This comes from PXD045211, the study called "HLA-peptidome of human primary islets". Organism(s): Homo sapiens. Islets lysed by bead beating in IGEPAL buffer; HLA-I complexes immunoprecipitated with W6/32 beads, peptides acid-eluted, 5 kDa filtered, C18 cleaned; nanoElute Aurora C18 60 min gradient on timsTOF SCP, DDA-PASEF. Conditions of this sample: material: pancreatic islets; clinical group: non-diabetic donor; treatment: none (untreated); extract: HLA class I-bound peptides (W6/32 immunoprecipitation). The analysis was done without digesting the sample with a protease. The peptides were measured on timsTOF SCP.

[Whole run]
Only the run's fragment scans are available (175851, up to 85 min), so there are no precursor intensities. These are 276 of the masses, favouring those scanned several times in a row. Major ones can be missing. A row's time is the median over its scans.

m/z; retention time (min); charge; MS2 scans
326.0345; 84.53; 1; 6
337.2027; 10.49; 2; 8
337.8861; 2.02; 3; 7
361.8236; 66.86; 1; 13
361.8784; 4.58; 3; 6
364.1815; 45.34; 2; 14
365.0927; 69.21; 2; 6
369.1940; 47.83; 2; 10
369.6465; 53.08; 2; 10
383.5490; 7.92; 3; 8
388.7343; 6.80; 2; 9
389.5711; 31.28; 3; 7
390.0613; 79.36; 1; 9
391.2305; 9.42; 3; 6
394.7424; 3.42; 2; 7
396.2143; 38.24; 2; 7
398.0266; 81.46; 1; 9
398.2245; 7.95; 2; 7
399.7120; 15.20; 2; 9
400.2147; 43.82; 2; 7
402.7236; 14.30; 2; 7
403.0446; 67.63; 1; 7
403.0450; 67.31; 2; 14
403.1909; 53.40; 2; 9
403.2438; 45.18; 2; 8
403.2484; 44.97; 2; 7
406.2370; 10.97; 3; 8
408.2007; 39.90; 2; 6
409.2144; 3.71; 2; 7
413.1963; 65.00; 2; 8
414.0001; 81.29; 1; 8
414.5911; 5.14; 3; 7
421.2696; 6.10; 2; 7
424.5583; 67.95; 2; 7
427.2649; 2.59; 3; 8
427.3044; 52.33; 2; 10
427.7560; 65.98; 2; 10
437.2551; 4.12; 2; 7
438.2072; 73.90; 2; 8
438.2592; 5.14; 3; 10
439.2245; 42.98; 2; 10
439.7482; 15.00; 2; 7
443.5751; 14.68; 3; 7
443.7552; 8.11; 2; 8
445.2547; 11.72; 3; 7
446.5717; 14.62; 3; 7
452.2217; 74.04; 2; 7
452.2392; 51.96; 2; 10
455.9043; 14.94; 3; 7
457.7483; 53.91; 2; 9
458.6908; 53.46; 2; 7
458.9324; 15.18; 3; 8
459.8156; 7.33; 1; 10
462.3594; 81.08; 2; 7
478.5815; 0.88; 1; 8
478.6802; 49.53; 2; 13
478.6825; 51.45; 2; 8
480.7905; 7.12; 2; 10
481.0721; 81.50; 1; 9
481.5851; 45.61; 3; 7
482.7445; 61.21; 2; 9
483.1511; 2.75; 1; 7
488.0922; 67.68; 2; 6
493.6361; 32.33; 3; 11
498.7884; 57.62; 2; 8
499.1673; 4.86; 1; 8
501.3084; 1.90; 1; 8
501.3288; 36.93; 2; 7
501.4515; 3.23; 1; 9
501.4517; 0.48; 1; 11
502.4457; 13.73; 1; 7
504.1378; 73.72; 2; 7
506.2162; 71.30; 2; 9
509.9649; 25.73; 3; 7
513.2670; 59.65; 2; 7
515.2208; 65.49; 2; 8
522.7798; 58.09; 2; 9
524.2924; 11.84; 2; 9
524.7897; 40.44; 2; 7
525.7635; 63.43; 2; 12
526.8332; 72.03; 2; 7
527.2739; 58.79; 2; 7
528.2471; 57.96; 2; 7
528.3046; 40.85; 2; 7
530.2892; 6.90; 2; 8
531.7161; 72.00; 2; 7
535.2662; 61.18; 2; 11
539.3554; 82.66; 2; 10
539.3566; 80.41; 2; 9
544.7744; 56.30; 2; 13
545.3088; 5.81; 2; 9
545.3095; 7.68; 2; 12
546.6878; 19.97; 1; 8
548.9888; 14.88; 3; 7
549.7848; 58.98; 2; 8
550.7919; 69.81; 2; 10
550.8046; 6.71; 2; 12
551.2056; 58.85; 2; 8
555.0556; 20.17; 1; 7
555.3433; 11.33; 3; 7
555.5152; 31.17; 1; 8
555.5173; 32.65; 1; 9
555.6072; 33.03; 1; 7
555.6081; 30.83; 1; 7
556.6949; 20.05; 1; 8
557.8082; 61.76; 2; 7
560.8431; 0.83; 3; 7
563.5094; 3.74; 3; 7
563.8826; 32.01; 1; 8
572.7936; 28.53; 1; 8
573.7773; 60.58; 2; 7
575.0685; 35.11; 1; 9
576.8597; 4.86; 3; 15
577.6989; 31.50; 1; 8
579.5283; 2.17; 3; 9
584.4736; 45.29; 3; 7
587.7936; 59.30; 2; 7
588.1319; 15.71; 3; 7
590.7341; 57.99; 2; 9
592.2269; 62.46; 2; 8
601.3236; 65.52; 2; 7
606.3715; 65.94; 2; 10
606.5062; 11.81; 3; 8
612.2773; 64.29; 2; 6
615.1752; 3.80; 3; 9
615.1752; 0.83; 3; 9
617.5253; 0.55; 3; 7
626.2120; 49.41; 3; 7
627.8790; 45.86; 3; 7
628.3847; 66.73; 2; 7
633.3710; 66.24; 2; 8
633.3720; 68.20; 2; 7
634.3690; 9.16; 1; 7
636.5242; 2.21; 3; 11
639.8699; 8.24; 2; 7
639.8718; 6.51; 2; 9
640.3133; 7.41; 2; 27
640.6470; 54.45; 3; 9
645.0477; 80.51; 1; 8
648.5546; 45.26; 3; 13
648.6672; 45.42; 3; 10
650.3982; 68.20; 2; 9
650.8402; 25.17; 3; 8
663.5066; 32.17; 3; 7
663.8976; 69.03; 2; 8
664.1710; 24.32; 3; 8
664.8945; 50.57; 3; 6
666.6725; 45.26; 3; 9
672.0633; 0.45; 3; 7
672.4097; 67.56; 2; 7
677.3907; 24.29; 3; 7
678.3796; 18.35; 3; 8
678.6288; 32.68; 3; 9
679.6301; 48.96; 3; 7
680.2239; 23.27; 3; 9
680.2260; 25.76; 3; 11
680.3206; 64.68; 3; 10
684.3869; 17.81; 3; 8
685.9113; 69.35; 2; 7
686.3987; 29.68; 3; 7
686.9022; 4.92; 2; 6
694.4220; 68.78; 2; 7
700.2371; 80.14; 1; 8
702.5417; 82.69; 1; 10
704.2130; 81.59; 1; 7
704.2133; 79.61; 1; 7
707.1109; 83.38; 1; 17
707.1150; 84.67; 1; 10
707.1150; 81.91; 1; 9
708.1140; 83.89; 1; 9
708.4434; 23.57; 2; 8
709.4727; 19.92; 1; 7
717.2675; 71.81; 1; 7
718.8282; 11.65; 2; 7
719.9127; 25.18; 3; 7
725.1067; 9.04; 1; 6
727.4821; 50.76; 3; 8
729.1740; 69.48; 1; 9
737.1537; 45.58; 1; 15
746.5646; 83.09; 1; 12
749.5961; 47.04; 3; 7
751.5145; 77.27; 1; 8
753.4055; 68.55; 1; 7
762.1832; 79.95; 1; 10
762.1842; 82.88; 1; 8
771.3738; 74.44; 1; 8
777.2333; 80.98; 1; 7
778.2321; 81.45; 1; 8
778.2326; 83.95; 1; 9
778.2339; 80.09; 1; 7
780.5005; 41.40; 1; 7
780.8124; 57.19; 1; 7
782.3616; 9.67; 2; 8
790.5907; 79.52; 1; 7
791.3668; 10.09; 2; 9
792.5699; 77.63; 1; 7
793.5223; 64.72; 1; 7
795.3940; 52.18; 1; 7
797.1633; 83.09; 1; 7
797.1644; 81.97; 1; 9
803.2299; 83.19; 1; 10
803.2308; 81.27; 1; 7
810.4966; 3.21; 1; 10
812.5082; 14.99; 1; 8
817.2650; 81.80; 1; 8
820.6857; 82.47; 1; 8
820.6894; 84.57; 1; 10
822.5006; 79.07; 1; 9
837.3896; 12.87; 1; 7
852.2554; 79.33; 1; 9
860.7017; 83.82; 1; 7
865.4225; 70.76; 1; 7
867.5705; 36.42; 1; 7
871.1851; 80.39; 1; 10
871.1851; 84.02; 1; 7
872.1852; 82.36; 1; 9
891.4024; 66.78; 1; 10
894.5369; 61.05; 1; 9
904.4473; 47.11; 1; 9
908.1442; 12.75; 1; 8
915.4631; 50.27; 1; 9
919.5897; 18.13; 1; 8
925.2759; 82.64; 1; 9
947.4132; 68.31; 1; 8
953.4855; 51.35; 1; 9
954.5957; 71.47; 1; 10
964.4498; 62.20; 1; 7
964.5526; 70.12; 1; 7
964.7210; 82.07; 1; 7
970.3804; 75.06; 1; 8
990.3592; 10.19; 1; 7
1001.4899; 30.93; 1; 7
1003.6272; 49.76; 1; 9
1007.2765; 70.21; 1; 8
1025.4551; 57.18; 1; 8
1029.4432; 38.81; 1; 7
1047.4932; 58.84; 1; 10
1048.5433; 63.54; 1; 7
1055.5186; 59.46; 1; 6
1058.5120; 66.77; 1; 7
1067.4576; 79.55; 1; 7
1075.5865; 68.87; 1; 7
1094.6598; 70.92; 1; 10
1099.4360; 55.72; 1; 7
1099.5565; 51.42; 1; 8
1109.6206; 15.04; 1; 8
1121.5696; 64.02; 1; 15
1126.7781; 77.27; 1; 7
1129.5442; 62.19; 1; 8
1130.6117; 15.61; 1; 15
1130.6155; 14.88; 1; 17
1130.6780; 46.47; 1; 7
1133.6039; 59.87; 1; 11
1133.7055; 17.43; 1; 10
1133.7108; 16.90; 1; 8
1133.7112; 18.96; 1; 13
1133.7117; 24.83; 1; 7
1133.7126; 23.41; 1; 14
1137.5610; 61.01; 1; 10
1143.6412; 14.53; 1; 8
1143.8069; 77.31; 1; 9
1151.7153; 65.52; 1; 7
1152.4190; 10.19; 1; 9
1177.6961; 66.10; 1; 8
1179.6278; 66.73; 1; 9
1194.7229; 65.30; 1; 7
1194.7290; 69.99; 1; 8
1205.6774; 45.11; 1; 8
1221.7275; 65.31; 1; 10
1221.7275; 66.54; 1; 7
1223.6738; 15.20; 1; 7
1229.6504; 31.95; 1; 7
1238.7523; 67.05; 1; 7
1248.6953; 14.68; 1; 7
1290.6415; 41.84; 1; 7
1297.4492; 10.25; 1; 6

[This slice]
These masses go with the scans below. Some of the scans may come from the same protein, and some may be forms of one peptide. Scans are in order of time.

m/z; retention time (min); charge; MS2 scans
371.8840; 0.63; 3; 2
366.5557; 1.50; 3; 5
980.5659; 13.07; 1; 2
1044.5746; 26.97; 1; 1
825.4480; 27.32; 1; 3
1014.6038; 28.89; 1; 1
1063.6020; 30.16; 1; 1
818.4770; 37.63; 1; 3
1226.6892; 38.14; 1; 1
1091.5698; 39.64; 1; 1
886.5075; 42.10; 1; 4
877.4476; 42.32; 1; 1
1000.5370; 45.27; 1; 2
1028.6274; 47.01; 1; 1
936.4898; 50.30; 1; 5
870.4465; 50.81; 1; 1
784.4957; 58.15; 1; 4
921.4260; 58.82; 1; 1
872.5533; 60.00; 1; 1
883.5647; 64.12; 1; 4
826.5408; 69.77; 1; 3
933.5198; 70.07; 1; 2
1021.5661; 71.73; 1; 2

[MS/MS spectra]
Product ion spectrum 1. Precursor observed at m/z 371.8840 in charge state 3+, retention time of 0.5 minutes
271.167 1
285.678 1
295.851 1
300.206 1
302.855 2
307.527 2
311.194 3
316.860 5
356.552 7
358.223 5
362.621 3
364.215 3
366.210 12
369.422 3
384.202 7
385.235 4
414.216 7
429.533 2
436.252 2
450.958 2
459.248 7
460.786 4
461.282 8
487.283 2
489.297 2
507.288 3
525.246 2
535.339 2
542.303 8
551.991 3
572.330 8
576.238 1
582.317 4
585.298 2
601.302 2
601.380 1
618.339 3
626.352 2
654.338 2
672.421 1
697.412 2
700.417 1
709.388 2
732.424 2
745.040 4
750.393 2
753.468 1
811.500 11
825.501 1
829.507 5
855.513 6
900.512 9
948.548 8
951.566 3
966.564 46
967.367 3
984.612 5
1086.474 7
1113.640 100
Peptide: GRAEKIRHF (0.99)
Peak labels:
- 1113.640: prec
- 366.210: prec-NH3^3
- 811.500: b7
- 900.512: y7
- 572.330: y4
- 542.303: b5
- 948.548: b8
- 414.216: b4
- 459.248: y3
- 535.339: internal-KIRH
- 700.417: y5

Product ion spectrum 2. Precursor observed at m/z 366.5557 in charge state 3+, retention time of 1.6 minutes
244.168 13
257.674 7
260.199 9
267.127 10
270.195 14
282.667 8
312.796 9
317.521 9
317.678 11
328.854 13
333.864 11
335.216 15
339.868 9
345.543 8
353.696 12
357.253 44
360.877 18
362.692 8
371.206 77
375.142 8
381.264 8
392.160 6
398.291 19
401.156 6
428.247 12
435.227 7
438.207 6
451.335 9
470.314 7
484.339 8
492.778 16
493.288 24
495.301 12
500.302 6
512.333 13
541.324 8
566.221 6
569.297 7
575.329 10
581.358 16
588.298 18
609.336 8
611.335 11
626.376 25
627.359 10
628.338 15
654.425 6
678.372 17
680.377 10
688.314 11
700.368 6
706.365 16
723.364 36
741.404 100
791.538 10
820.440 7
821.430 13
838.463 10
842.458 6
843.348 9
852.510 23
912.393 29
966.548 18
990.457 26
Peptide: RIKNNDPKL (0.99)
Peak labels:
- 741.404: b6
- 371.206: b6^2
- 357.253: y3
- 626.376: b5
- 398.291: b3
- 966.548: b8
- 360.877: prec-NH3^3
- 270.195: b2
- 512.333: b4
- 821.430: b7-NH3
- 495.301: b4-NH3
- 838.463: b7
- 260.199: y2
- 381.264: b3-NH3
- 362.692: b6-NH3^2
- 484.339: a4
- 569.297: y5-NH3
- 820.440: b7-H2O
- 700.368: y6

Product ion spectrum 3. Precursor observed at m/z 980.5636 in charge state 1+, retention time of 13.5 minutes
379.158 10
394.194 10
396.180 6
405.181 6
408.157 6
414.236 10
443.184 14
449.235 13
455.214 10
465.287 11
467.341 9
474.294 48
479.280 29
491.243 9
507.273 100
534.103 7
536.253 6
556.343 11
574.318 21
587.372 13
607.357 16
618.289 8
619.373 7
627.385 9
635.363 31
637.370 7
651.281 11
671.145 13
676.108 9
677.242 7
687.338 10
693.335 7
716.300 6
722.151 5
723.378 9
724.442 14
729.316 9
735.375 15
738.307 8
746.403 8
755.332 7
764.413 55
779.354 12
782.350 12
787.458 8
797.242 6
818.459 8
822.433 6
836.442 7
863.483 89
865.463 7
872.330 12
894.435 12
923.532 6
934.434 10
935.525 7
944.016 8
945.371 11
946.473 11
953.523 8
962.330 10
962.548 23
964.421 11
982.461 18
Peptide: GQAHIKEVV (0.99)
Peak labels:
- 507.273: b5
- 863.483: b8
- 764.413: b7
- 474.294: y4
- 635.363: b6
- 479.280: a5
- 962.548: prec-H2O
- 724.442: y6
- 587.372: y5
- 394.194: b4
- 746.403: b7-H2O
- 923.532: y8

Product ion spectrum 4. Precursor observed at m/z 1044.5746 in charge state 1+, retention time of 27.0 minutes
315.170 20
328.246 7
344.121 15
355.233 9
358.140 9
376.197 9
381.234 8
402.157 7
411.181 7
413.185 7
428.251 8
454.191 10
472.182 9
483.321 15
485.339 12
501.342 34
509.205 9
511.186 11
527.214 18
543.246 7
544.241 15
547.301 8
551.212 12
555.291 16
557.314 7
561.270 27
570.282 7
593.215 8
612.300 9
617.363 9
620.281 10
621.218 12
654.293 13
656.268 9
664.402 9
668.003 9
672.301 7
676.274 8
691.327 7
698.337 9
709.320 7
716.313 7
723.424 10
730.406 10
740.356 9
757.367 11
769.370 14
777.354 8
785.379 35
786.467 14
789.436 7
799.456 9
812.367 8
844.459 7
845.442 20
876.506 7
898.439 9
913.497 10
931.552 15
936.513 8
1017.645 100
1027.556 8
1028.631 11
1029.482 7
Peptide: SLNNDQLLK (0.99)
Peak labels:
- 785.379: b7
- 501.342: y4
- 315.170: b3
- 527.214: b5-NH3
- 544.241: b5
- 344.121: internal-NND
- 654.293: b6-H2O
- 730.406: y6
- 472.182: internal-NNDQ
- 358.140: internal-NDQ
- 355.233: internal-QLL
- 1027.556: prec-NH3
- 844.459: y7
- 672.301: b6

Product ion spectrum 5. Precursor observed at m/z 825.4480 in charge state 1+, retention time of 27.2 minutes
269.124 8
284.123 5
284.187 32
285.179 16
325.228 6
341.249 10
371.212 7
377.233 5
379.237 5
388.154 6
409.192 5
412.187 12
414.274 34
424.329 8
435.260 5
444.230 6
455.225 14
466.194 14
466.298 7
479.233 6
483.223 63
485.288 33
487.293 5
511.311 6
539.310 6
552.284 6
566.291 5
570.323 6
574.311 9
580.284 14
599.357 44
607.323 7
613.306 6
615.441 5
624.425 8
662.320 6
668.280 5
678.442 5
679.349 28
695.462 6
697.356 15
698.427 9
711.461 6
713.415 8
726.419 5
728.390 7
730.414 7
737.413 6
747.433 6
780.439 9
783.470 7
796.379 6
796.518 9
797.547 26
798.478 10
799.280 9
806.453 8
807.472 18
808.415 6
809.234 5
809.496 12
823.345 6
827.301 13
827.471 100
Peptide: PEGQAPVK (0.90)
Peak labels:
- 483.223: b5
- 599.357: y6
- 414.274: y4
- 679.349: b7
- 466.194: b5-NH3
- 580.284: b6
- 455.225: a5
- 412.187: b4
- 728.390: y7
- 662.320: b7-NH3
- 808.415: prec-NH3
- 552.284: a6
- 325.228: y3-H2O
- 284.123: b3

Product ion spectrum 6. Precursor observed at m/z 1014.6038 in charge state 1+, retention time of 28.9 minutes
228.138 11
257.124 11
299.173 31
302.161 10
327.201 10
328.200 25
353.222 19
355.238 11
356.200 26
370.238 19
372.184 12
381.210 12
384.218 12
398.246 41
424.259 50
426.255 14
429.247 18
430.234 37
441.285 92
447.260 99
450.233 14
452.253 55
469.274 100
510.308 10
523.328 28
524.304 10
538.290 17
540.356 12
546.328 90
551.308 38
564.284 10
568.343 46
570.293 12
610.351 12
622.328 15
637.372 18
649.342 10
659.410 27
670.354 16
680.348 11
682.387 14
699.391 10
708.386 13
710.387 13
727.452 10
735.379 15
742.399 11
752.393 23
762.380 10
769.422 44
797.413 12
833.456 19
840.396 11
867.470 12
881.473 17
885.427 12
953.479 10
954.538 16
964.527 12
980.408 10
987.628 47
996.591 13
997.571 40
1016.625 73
Peptide: AVANIVNSVK (0.99)
Peak labels:
- 469.274: b5
- 447.260: y4
- 441.285: a5
- 546.328: y5
- 452.253: b5-NH3
- 568.343: b6
- 769.422: b8
- 398.246: internal-VANI
- 997.571: prec-NH3
- 551.308: b6-NH3
- 299.173: internal-ANI
- 659.410: y6
- 356.200: b4
- 328.200: a4
- 752.393: b8-NH3
- 429.247: y4-H2O
- 682.387: b7
- 996.591: prec-H2O
- 540.356: a6
- 327.201: internal-NIV

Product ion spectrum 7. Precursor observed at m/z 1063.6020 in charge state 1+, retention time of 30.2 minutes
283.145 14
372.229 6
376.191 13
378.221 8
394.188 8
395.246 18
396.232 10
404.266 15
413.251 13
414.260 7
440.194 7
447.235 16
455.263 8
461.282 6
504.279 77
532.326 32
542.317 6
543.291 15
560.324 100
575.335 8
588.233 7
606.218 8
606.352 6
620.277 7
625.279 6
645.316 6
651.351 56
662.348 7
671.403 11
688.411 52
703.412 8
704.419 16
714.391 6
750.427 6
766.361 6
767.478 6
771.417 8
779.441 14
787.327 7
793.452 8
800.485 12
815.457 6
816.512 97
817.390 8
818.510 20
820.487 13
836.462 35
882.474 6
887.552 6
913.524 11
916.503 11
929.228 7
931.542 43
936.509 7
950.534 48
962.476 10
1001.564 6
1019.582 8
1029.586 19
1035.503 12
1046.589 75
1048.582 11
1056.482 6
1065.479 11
Peptide: INGKFKKDN (0.99)
Peak labels:
- 560.324: b5
- 816.512: b7
- 504.279: y4
- 1046.589: prec-NH3
- 651.351: y5
- 688.411: b6
- 931.542: b8
- 836.462: y7
- 532.326: a5
- 395.246: b4-H2O
- 447.235: internal-NGKF
- 543.291: b5-NH3
- 404.266: internal-KFK
- 779.441: y6
- 413.251: b4
- 376.191: y3
- 671.403: b6-NH3
- 913.524: b8-H2O
- 396.232: b4-NH3
- 414.260: b4 iso1
- 542.317: b5-H2O
- 461.282: internal-GKFK
- 372.229: internal-KKD

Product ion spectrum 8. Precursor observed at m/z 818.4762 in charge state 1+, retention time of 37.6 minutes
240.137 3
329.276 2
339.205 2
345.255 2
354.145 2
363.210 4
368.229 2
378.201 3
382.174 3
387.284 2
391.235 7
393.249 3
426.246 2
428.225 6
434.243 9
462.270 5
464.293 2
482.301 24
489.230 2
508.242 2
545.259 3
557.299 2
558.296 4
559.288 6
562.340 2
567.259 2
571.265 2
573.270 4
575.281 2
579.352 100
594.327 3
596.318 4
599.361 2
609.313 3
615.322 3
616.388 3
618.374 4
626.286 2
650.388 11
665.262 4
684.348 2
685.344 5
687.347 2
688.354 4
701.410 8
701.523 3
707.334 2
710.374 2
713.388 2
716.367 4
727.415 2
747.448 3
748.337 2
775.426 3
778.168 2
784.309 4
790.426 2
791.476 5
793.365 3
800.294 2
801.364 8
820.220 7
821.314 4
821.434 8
Peptide: APAPPPVAV (0.98)
Peak labels:
- 579.352: y6
- 482.301: y5
- 650.388: y7
- 434.243: b5
- 701.410: b8
- 391.235: internal-PPPV
- 462.270: internal-PPPVA
- 363.210: internal-PAPP
- 747.448: y8
- 240.137: b3

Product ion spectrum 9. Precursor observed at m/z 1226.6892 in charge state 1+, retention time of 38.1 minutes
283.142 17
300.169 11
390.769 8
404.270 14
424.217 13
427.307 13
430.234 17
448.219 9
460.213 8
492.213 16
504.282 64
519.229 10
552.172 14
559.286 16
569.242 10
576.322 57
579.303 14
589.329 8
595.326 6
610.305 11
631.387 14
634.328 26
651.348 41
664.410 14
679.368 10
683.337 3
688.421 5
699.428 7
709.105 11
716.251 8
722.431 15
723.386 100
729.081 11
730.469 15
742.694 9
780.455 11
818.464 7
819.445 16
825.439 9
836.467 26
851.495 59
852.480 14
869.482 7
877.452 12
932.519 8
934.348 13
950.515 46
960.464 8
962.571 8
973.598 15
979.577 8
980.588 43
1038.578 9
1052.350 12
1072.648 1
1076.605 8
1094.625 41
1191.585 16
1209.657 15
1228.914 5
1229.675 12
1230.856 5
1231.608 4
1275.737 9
Relative to scan 7, the neutral mass is about 163.09 Da heavier. Recurring here: that scan's y4, y5 and y7. Shifted by that mass: scan 7's b6 to 851.495 (b7 here), b7 to 979.577 (b8 here), b8 to 1094.625 (b9 here).
Peptide: YINGKFKKDN (0.90)
Peak labels:
- 723.386: b6
- 504.282: y4
- 851.495: b7
- 576.322: b5
- 950.515: y8
- 1094.625: b9
- 651.348: y5
- 836.467: y7
- 634.328: y5-NH3
- 819.445: y7-NH3
- 559.286: b5-NH3
- 1209.657: prec-NH3
- 404.270: internal-KFK
- 300.169: internal-NGK
- 448.219: b4
- 1076.605: b9-H2O
- 932.519: y8-H2O
- 979.577: b8
- 962.571: b8-NH3
- 818.464: y7-H2O

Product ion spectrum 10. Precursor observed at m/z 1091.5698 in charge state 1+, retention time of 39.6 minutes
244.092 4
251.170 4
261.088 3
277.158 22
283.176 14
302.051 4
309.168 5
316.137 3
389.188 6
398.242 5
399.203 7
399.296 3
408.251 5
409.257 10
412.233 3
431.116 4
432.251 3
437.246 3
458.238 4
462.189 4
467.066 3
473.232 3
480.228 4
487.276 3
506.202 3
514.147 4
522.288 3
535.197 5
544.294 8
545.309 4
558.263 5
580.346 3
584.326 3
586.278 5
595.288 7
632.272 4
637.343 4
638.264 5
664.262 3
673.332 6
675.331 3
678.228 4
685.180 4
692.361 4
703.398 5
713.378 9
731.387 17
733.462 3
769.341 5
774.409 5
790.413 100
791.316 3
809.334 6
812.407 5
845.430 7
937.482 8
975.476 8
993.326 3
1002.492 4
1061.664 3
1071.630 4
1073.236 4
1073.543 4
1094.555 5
Peptide: GPFPGKFNEV (0.99)
Peak labels:
- 790.413: y7
- 731.387: b7
- 283.176: internal-PGK
- 713.378: b7-H2O
- 937.482: y8
- 544.294: internal-PGKFN
- 399.203: b4
- 845.430: b8
- 673.332: internal-PGKFNE
- 703.398: a7
- 1073.543: prec-H2O
- 584.326: b6

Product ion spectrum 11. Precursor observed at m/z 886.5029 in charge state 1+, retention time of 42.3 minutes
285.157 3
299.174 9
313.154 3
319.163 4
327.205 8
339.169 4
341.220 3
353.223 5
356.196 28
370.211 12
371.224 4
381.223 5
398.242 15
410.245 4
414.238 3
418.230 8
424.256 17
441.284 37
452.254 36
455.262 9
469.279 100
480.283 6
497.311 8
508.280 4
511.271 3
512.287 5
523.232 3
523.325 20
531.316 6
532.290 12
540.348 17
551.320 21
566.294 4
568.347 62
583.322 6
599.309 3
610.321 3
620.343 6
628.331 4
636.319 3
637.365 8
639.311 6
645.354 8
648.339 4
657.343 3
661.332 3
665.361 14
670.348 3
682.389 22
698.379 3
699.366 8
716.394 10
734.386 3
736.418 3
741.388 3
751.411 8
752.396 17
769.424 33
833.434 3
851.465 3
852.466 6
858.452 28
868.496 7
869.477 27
Compared with scan 6, the neutral mass is about 128.10 Da lighter. Recurring here: scan 6's b4, b5, b6, b7 and b8. Shifted by that mass: that scan's y4 to 319.163 (y3 here), y5 to 418.230 (y4 here), y6 to 531.316 (y5 here).
Peptide: AVANIVNSV (0.99)
Peak labels:
- 469.279: b5
- 568.347: b6
- 441.284: a5
- 452.254: b5-NH3
- 769.424: b8
- 356.196: b4
- 869.477: prec-NH3
- 682.389: b7
- 551.320: b6-NH3
- 752.396: b8-NH3
- 540.348: a6
- 398.242: internal-VANI
- 665.361: b7-NH3
- 716.394: y7
- 299.174: internal-ANI
- 327.205: internal-NIV
- 418.230: y4
- 699.366: y7-NH3
- 645.354: y6
- 751.411: b8-H2O
- 868.496: prec-H2O
- 531.316: y5
- 319.163: y3
- 628.331: y6-NH3
- 339.169: b4-NH3
- 698.379: y7-H2O
- 285.157: internal-VAN
- 414.238: internal-IVNS

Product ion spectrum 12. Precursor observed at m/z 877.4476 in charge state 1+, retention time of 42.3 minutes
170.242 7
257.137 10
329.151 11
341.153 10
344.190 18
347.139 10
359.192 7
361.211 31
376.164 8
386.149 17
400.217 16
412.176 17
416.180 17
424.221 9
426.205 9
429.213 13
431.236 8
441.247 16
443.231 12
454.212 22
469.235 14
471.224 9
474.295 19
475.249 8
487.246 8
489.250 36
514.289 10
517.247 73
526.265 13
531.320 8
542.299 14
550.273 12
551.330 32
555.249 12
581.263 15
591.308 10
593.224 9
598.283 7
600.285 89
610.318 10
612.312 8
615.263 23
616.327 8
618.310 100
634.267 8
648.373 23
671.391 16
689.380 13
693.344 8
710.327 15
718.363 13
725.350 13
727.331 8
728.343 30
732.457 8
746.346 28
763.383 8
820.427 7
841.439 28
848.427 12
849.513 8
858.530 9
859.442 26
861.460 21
Peptide: GMASGITQI (0.99)
Peak labels:
- 618.310: b7
- 600.285: b7-H2O
- 517.247: b6
- 489.250: a6
- 361.211: y3
- 728.343: b8-H2O
- 746.346: b8
- 859.442: prec-H2O
- 474.295: y4
- 386.149: b5-H2O
- 671.391: y7-H2O
- 400.217: internal-GITQ
- 718.363: a8
- 689.380: y7
- 514.289: y5-NH3
- 347.139: b4
- 531.320: y5
- 359.192: internal-SGIT
- 820.427: y8

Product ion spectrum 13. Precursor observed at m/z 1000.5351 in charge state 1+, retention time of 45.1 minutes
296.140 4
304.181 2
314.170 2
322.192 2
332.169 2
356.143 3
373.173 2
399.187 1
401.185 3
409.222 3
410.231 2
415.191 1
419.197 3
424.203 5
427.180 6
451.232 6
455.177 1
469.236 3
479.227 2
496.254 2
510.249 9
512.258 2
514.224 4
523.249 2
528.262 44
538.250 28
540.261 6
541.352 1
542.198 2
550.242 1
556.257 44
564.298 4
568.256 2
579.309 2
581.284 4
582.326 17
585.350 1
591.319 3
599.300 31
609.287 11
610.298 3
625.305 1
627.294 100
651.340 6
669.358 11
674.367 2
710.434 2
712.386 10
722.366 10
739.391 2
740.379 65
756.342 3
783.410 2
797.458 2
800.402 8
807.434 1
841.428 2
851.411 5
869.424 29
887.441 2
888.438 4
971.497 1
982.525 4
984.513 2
Peptide: SLMSHAIEL (0.99)
Peak labels:
- 627.294: b6
- 740.379: b7
- 528.262: a5
- 556.257: b5
- 599.300: a6
- 869.424: b8
- 538.250: b5-H2O
- 582.326: y5
- 669.358: y6
- 609.287: b6-H2O
- 712.386: a7
- 722.366: b7-H2O
- 800.402: y7
- 427.180: internal-MSHA
- 451.232: internal-HAIE
- 851.411: b8-H2O
- 296.140: internal-SHA
- 401.185: b4-H2O
- 356.143: internal-MSH
- 610.298: b6-H2O iso1
- 409.222: internal-SHAI
- 419.197: b4
- 314.170: internal-AIE
- 322.192: internal-HAI
- 332.169: b3
- 841.428: a8

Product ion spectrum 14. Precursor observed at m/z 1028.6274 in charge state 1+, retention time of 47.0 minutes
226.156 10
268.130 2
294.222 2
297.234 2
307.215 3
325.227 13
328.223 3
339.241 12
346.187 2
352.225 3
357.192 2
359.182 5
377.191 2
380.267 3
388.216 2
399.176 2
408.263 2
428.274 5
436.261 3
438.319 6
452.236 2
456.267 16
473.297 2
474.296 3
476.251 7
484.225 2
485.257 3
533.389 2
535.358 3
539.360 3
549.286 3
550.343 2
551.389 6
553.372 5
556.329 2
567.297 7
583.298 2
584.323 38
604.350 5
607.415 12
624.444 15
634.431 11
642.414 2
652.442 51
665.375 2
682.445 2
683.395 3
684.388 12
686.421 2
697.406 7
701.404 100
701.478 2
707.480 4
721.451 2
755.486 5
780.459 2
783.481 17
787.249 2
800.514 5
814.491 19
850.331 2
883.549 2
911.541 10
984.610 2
Peptide: TILPKVMQV (0.99)
Peak labels:
- 701.404: y6
- 652.442: b6
- 584.323: internal-PKVMQ
- 814.491: y7
- 783.481: b7
- 456.267: internal-PKVM
- 624.444: a6
- 325.227: internal-PKV
- 339.241: internal-LPK
- 634.431: b6-H2O
- 226.156: internal-PK
- 911.541: b8
- 476.251: y4
- 755.486: a7
- 553.372: b5
- 604.350: y5
- 535.358: b5-H2O
- 328.223: b3
- 883.549: a8

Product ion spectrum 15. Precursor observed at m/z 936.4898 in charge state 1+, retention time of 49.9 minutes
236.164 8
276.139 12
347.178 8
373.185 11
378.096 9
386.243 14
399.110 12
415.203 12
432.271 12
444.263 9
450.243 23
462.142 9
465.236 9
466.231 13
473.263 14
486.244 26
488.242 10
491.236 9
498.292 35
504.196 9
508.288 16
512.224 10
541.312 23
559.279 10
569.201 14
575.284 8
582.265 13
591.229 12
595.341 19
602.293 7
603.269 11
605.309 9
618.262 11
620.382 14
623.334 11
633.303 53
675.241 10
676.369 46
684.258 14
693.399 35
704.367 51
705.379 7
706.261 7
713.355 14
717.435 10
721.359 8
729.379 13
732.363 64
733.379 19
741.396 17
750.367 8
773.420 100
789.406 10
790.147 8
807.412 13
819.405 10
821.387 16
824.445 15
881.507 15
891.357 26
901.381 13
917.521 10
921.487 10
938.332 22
Peptide: YPPGAFVSV (0.99)
Peak labels:
- 773.420: y8
- 732.363: b7
- 633.303: b6
- 676.369: y7
- 733.379: b7 iso1
- 276.139: internal-GAF
- 415.203: b4
- 373.185: internal-PGAF
- 819.405: b8
- 605.309: a6

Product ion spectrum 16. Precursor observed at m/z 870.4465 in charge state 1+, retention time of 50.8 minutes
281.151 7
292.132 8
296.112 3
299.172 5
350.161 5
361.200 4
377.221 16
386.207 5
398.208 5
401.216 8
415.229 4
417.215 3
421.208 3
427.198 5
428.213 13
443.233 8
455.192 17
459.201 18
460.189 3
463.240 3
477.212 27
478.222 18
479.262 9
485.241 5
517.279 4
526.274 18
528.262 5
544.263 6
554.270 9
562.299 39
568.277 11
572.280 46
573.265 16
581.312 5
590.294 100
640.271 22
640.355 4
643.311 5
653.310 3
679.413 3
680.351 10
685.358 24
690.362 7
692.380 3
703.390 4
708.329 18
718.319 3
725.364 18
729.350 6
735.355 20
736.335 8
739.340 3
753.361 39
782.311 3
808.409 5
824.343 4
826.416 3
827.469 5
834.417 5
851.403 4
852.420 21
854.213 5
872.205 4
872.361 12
Peptide: GQISGFYV (0.99)
Peak labels:
- 590.294: b6
- 572.280: y5
- 562.299: a6
- 753.361: b7
- 685.358: y6
- 852.420: prec-H2O
- 735.355: b7-H2O
- 725.364: a7
- 455.192: internal-SGFY
- 573.265: b6-NH3
- 428.213: y3
- 554.270: y5-H2O
- 443.233: b5
- 736.335: b7-NH3
- 292.132: internal-SGF
- 281.151: y2
- 386.207: b4
- 299.172: b3
- 485.241: y4
- 415.229: a5

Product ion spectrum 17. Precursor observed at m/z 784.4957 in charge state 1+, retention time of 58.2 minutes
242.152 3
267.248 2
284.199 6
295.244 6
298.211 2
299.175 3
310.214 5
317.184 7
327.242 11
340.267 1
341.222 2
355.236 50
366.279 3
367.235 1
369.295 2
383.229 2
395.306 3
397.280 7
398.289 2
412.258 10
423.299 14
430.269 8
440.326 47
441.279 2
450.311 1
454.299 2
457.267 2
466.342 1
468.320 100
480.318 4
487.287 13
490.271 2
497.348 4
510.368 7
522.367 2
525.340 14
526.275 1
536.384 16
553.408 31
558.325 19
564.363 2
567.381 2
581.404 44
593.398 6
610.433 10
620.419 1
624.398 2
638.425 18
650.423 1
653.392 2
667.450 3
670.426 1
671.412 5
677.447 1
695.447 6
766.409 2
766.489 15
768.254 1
Peptide: LLAGLIGGA (0.85); else LLAGLLGGA (0.10)
The sequence fits with Ile and with Leu.
Peak labels (first sequence):
- 468.320: b5
- 355.236: b4
- 440.326: a5
- 581.404: b6
- 553.408: a6
- 558.325: y7
- 638.425: b7
- 766.489: prec-H2O
- 487.287: y6
- 327.242: a4
- 610.433: a7
- 430.269: y5
- 317.184: y4
- 695.447: b8
- 284.199: internal-GLI
- 671.412: y8
- 667.450: a8
- 299.175: y4-H2O
- 242.152: internal-LAG
- 341.222: internal-GLIG
- 298.211: b3
- 450.311: b5-H2O
- 677.447: b8-H2O
- 620.419: b7-H2O

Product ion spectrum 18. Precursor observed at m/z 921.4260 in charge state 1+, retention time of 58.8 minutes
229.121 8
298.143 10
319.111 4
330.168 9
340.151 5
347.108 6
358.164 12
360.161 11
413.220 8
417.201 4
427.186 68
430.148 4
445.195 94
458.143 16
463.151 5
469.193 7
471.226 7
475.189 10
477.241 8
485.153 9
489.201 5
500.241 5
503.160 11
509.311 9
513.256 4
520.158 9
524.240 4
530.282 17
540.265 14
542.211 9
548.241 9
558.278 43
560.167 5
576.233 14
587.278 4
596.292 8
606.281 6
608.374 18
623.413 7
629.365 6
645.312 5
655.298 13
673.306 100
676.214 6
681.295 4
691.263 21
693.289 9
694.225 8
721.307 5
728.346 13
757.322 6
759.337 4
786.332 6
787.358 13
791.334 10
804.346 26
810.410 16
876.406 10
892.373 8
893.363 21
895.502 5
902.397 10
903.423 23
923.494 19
Peptide: DISELDMV (0.99)
Peak labels:
- 673.306: b6
- 445.195: b4
- 427.186: b4-H2O
- 558.278: b5
- 804.346: b7
- 903.423: prec-H2O
- 530.282: a5
- 540.265: b5-H2O
- 655.298: b6-H2O
- 358.164: internal-ELD
- 360.161: internal-LDM
- 330.168: internal-ISE
- 477.241: y4
- 229.121: b2
- 786.332: b7-H2O
- 606.281: y5
- 645.312: a6
- 340.151: internal-ELD-H2O
- 489.201: internal-ELDM
- 417.201: a4

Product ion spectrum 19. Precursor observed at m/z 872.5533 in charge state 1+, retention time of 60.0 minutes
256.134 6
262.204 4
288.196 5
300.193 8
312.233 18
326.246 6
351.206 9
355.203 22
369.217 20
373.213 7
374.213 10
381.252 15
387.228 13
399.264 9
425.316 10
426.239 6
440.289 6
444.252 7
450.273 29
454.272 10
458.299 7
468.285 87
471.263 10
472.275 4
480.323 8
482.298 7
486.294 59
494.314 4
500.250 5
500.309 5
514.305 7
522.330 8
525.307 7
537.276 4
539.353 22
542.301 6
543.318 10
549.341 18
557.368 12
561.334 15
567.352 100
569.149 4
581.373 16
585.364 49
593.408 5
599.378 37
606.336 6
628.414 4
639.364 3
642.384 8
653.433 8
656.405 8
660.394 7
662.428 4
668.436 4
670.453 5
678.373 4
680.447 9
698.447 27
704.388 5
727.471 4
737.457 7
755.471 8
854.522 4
Peptide: VLVSSVLGV (0.99)
Peak labels:
- 567.352: b6-H2O
- 468.285: b5-H2O
- 486.294: b5
- 585.364: b6
- 698.447: b7
- 312.233: b3
- 381.252: b4-H2O
- 561.334: y6
- 387.228: internal-LVSS
- 557.368: a6
- 543.318: y6-H2O
- 399.264: b4
- 680.447: b7-H2O
- 300.193: internal-LVS
- 642.384: y7-H2O
- 755.471: b8
- 737.457: b8-H2O
- 458.299: a5
- 660.394: y7
- 373.213: internal-VSSV
- 288.196: y3
- 670.453: a7
- 727.471: a8

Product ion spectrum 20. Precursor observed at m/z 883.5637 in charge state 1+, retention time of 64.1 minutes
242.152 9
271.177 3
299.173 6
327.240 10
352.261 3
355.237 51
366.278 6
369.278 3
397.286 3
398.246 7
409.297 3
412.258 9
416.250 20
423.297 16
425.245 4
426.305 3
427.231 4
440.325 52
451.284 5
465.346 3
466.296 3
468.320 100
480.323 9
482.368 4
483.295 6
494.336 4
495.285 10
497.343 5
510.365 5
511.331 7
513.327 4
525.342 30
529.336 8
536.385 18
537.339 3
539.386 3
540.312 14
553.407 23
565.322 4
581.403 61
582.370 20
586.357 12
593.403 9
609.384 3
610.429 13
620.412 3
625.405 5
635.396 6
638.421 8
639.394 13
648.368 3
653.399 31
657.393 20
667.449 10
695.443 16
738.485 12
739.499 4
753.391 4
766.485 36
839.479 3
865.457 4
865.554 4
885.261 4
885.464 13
Against scan 17, this peptide measures about 99.07 Da heavier. Shared peaks include scan 17's b4, b5, b6, b7 and b8. Shifted by that mass: that scan's y4 to 416.250 (y5 here), y5 to 529.336 (y6 here), y6 to 586.357 (y7 here), y7 to 657.393 (y8 here).
Peptide: LLAGLIGGAV (0.90); else LQLINALV (0.05)
More than one peptide fits the precursor and some of the fragments.
Peak labels (first sequence):
- 468.320: b5
- 581.403: b6
- 440.325: a5
- 355.237: b4
- 766.485: b9
- 553.407: a6
- 657.393: y8
- 416.250: y5
- 695.443: b8
- 610.429: a7
- 738.485: a9
- 586.357: y7
- 327.240: a4
- 667.449: a8
- 242.152: internal-LAG
- 529.336: y6
- 638.421: b7
- 299.173: internal-IGGA
- 865.554: prec-H2O
- 739.499: a9 iso1
- 620.412: b7-H2O

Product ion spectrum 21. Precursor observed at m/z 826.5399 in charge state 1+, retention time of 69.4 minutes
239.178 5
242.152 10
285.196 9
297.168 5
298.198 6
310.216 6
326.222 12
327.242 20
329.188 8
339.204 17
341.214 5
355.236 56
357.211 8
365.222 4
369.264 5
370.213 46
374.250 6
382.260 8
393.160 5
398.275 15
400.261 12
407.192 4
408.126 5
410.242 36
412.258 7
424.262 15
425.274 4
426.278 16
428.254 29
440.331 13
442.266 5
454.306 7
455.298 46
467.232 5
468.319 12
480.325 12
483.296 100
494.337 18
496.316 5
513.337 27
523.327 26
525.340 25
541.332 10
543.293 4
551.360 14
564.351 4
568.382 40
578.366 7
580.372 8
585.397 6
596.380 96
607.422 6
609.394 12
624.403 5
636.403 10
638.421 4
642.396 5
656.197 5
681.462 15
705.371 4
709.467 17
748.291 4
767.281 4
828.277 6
Peptide: AGLLVALAV (0.25); else AGLLGLLAV (0.20); else ALGLAIGLV (0.15)
More than one peptide fits the precursor and some of the fragments.
Peak labels (first sequence):
- 355.236: b4
- 525.340: b6
- 327.242: a4
- 709.467: b8
- 681.462: a8
- 242.152: b3
- 454.306: b5
- 585.397: y6
- 638.421: b7

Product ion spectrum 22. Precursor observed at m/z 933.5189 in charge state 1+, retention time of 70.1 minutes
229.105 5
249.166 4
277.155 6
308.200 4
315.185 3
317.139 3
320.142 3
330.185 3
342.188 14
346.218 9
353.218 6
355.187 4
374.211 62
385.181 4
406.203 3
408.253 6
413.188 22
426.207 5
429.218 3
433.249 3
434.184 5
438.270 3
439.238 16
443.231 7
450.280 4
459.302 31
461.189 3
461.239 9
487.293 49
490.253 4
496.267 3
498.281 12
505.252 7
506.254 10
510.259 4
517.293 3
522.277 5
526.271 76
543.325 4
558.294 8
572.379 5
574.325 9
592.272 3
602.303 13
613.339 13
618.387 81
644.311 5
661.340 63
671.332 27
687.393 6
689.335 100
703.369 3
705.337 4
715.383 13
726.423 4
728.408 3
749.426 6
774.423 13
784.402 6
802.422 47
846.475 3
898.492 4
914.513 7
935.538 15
Peptide: SPMPLYIL (0.99)
Peak labels:
- 689.335: b6
- 618.387: y5
- 526.271: b5
- 661.340: a6
- 374.211: internal-PLY
- 487.293: internal-PLYI
- 802.422: b7
- 671.332: b6-H2O
- 413.188: b4
- 439.238: internal-PMPL
- 342.188: internal-MPL
- 715.383: internal-PMPLYI
- 774.423: a7
- 602.303: internal-PMPLY
- 498.281: a5
- 505.252: internal-MPLY
- 408.253: y3
- 749.426: y6
- 277.155: internal-LY
- 784.402: b7-H2O
- 229.105: internal-PM
- 846.475: y7

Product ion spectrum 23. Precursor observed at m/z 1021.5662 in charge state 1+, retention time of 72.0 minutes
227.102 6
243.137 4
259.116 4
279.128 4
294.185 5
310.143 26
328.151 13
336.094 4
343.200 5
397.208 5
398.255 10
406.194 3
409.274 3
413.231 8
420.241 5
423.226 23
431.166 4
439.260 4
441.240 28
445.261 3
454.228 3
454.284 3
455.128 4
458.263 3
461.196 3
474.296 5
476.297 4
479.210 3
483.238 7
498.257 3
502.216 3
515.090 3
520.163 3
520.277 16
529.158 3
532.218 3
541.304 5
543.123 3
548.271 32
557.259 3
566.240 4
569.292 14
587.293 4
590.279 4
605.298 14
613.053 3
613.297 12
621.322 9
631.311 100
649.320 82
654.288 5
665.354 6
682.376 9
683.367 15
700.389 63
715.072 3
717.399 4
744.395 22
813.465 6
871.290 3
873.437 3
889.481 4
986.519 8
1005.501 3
Peptide: [Gln->pyro-Glu]-QPLPETLQL (0.99)
Peak labels:
- 631.311: b6-H2O
- 649.320: b6
- 700.389: y6
- 548.271: b5
- 441.240: internal-LPET
- 310.143: internal-PET-H2O
- 744.395: b7-H2O
- 520.277: a5
- 683.367: y6-NH3
- 569.292: internal-PETLQ
- 328.151: internal-PET
- 682.376: y6-H2O
- 621.322: a6
- 813.465: y7
- 227.102: internal-PE
- 474.296: y4
- 294.185: a3
- 343.200: internal-TLQ
- 873.437: b8-NH3

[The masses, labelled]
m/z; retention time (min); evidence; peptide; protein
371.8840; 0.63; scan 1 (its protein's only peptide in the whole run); GRAEKIRHF; LIG4 (rests on one peptide)
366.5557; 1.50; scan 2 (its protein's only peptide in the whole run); RIKNNDPKL; TMOD1 (rests on one peptide)
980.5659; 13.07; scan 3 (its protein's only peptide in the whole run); GQAHIKEVV; FAM83G (rests on one peptide)
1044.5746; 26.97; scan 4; SLNNDQLLK; FLRT2
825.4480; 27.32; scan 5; PEGQAPVK; TAGLN2
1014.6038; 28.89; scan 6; AVANIVNSVK; AIFM2
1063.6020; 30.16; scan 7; INGKFKKDN; UQCR11
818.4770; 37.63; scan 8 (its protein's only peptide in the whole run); APAPPPVAV; IRX3 (rests on one peptide)
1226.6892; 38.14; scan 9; YINGKFKKDN; UQCR11
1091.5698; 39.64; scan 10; GPFPGKFNEV; AIFM2
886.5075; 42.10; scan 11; AVANIVNSV; AIFM2
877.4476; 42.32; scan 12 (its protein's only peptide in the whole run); GMASGITQI; MAML1 (rests on one peptide)
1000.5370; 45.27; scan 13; SLMSHAIEL; PLAA
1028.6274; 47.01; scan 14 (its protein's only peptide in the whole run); TILPKVMQV; MFAP1 (rests on one peptide)
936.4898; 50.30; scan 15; YPPGAFVSV; PLAA
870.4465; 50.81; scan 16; GQISGFYV; AIFM2
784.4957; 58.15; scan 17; LLAGLIGGA; FLRT2 (or a close relative)
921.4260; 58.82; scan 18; DISELDMV; NELFA
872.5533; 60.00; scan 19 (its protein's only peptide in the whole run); VLVSSVLGV; SIGIRR (rests on one peptide)
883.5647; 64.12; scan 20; LLAGLIGGAV; FLRT2
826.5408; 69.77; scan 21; AGLLVALAV (only a guess); -
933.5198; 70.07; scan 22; SPMPLYIL; PLAA
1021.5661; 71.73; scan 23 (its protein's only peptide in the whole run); [Gln->pyro-Glu]-QPLPETLQL; SMARCA2 (rests on one peptide)

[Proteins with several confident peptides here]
- Scans 4, 17 and 20: 3 peptides of Leucine-rich repeat transmembrane protein FLRT2 (FLRT2, O43155). These scans cover residues 542-551 and 611-619 of its 660 residues. 1 of the peptides could also come from a close relative.
- Scans 6, 10, 11 and 16: 4 peptides of Ferroptosis suppressor protein 1 (AIFM2, Q9BRQ8). These scans cover residues 113-122, 305-314 and 339-346 of its 373 residues.
- Scans 7 and 9: 2 peptides of Cytochrome b-c1 complex subunit 10 (UQCR11, O14957). These scans cover residues 47-56 of its 56 residues.
- Scans 13, 15 and 22: 3 peptides of Phospholipase A-2-activating protein (PLAA, Q9Y263). These scans cover residues 29-37, 101-108 and 682-690 of its 795 residues.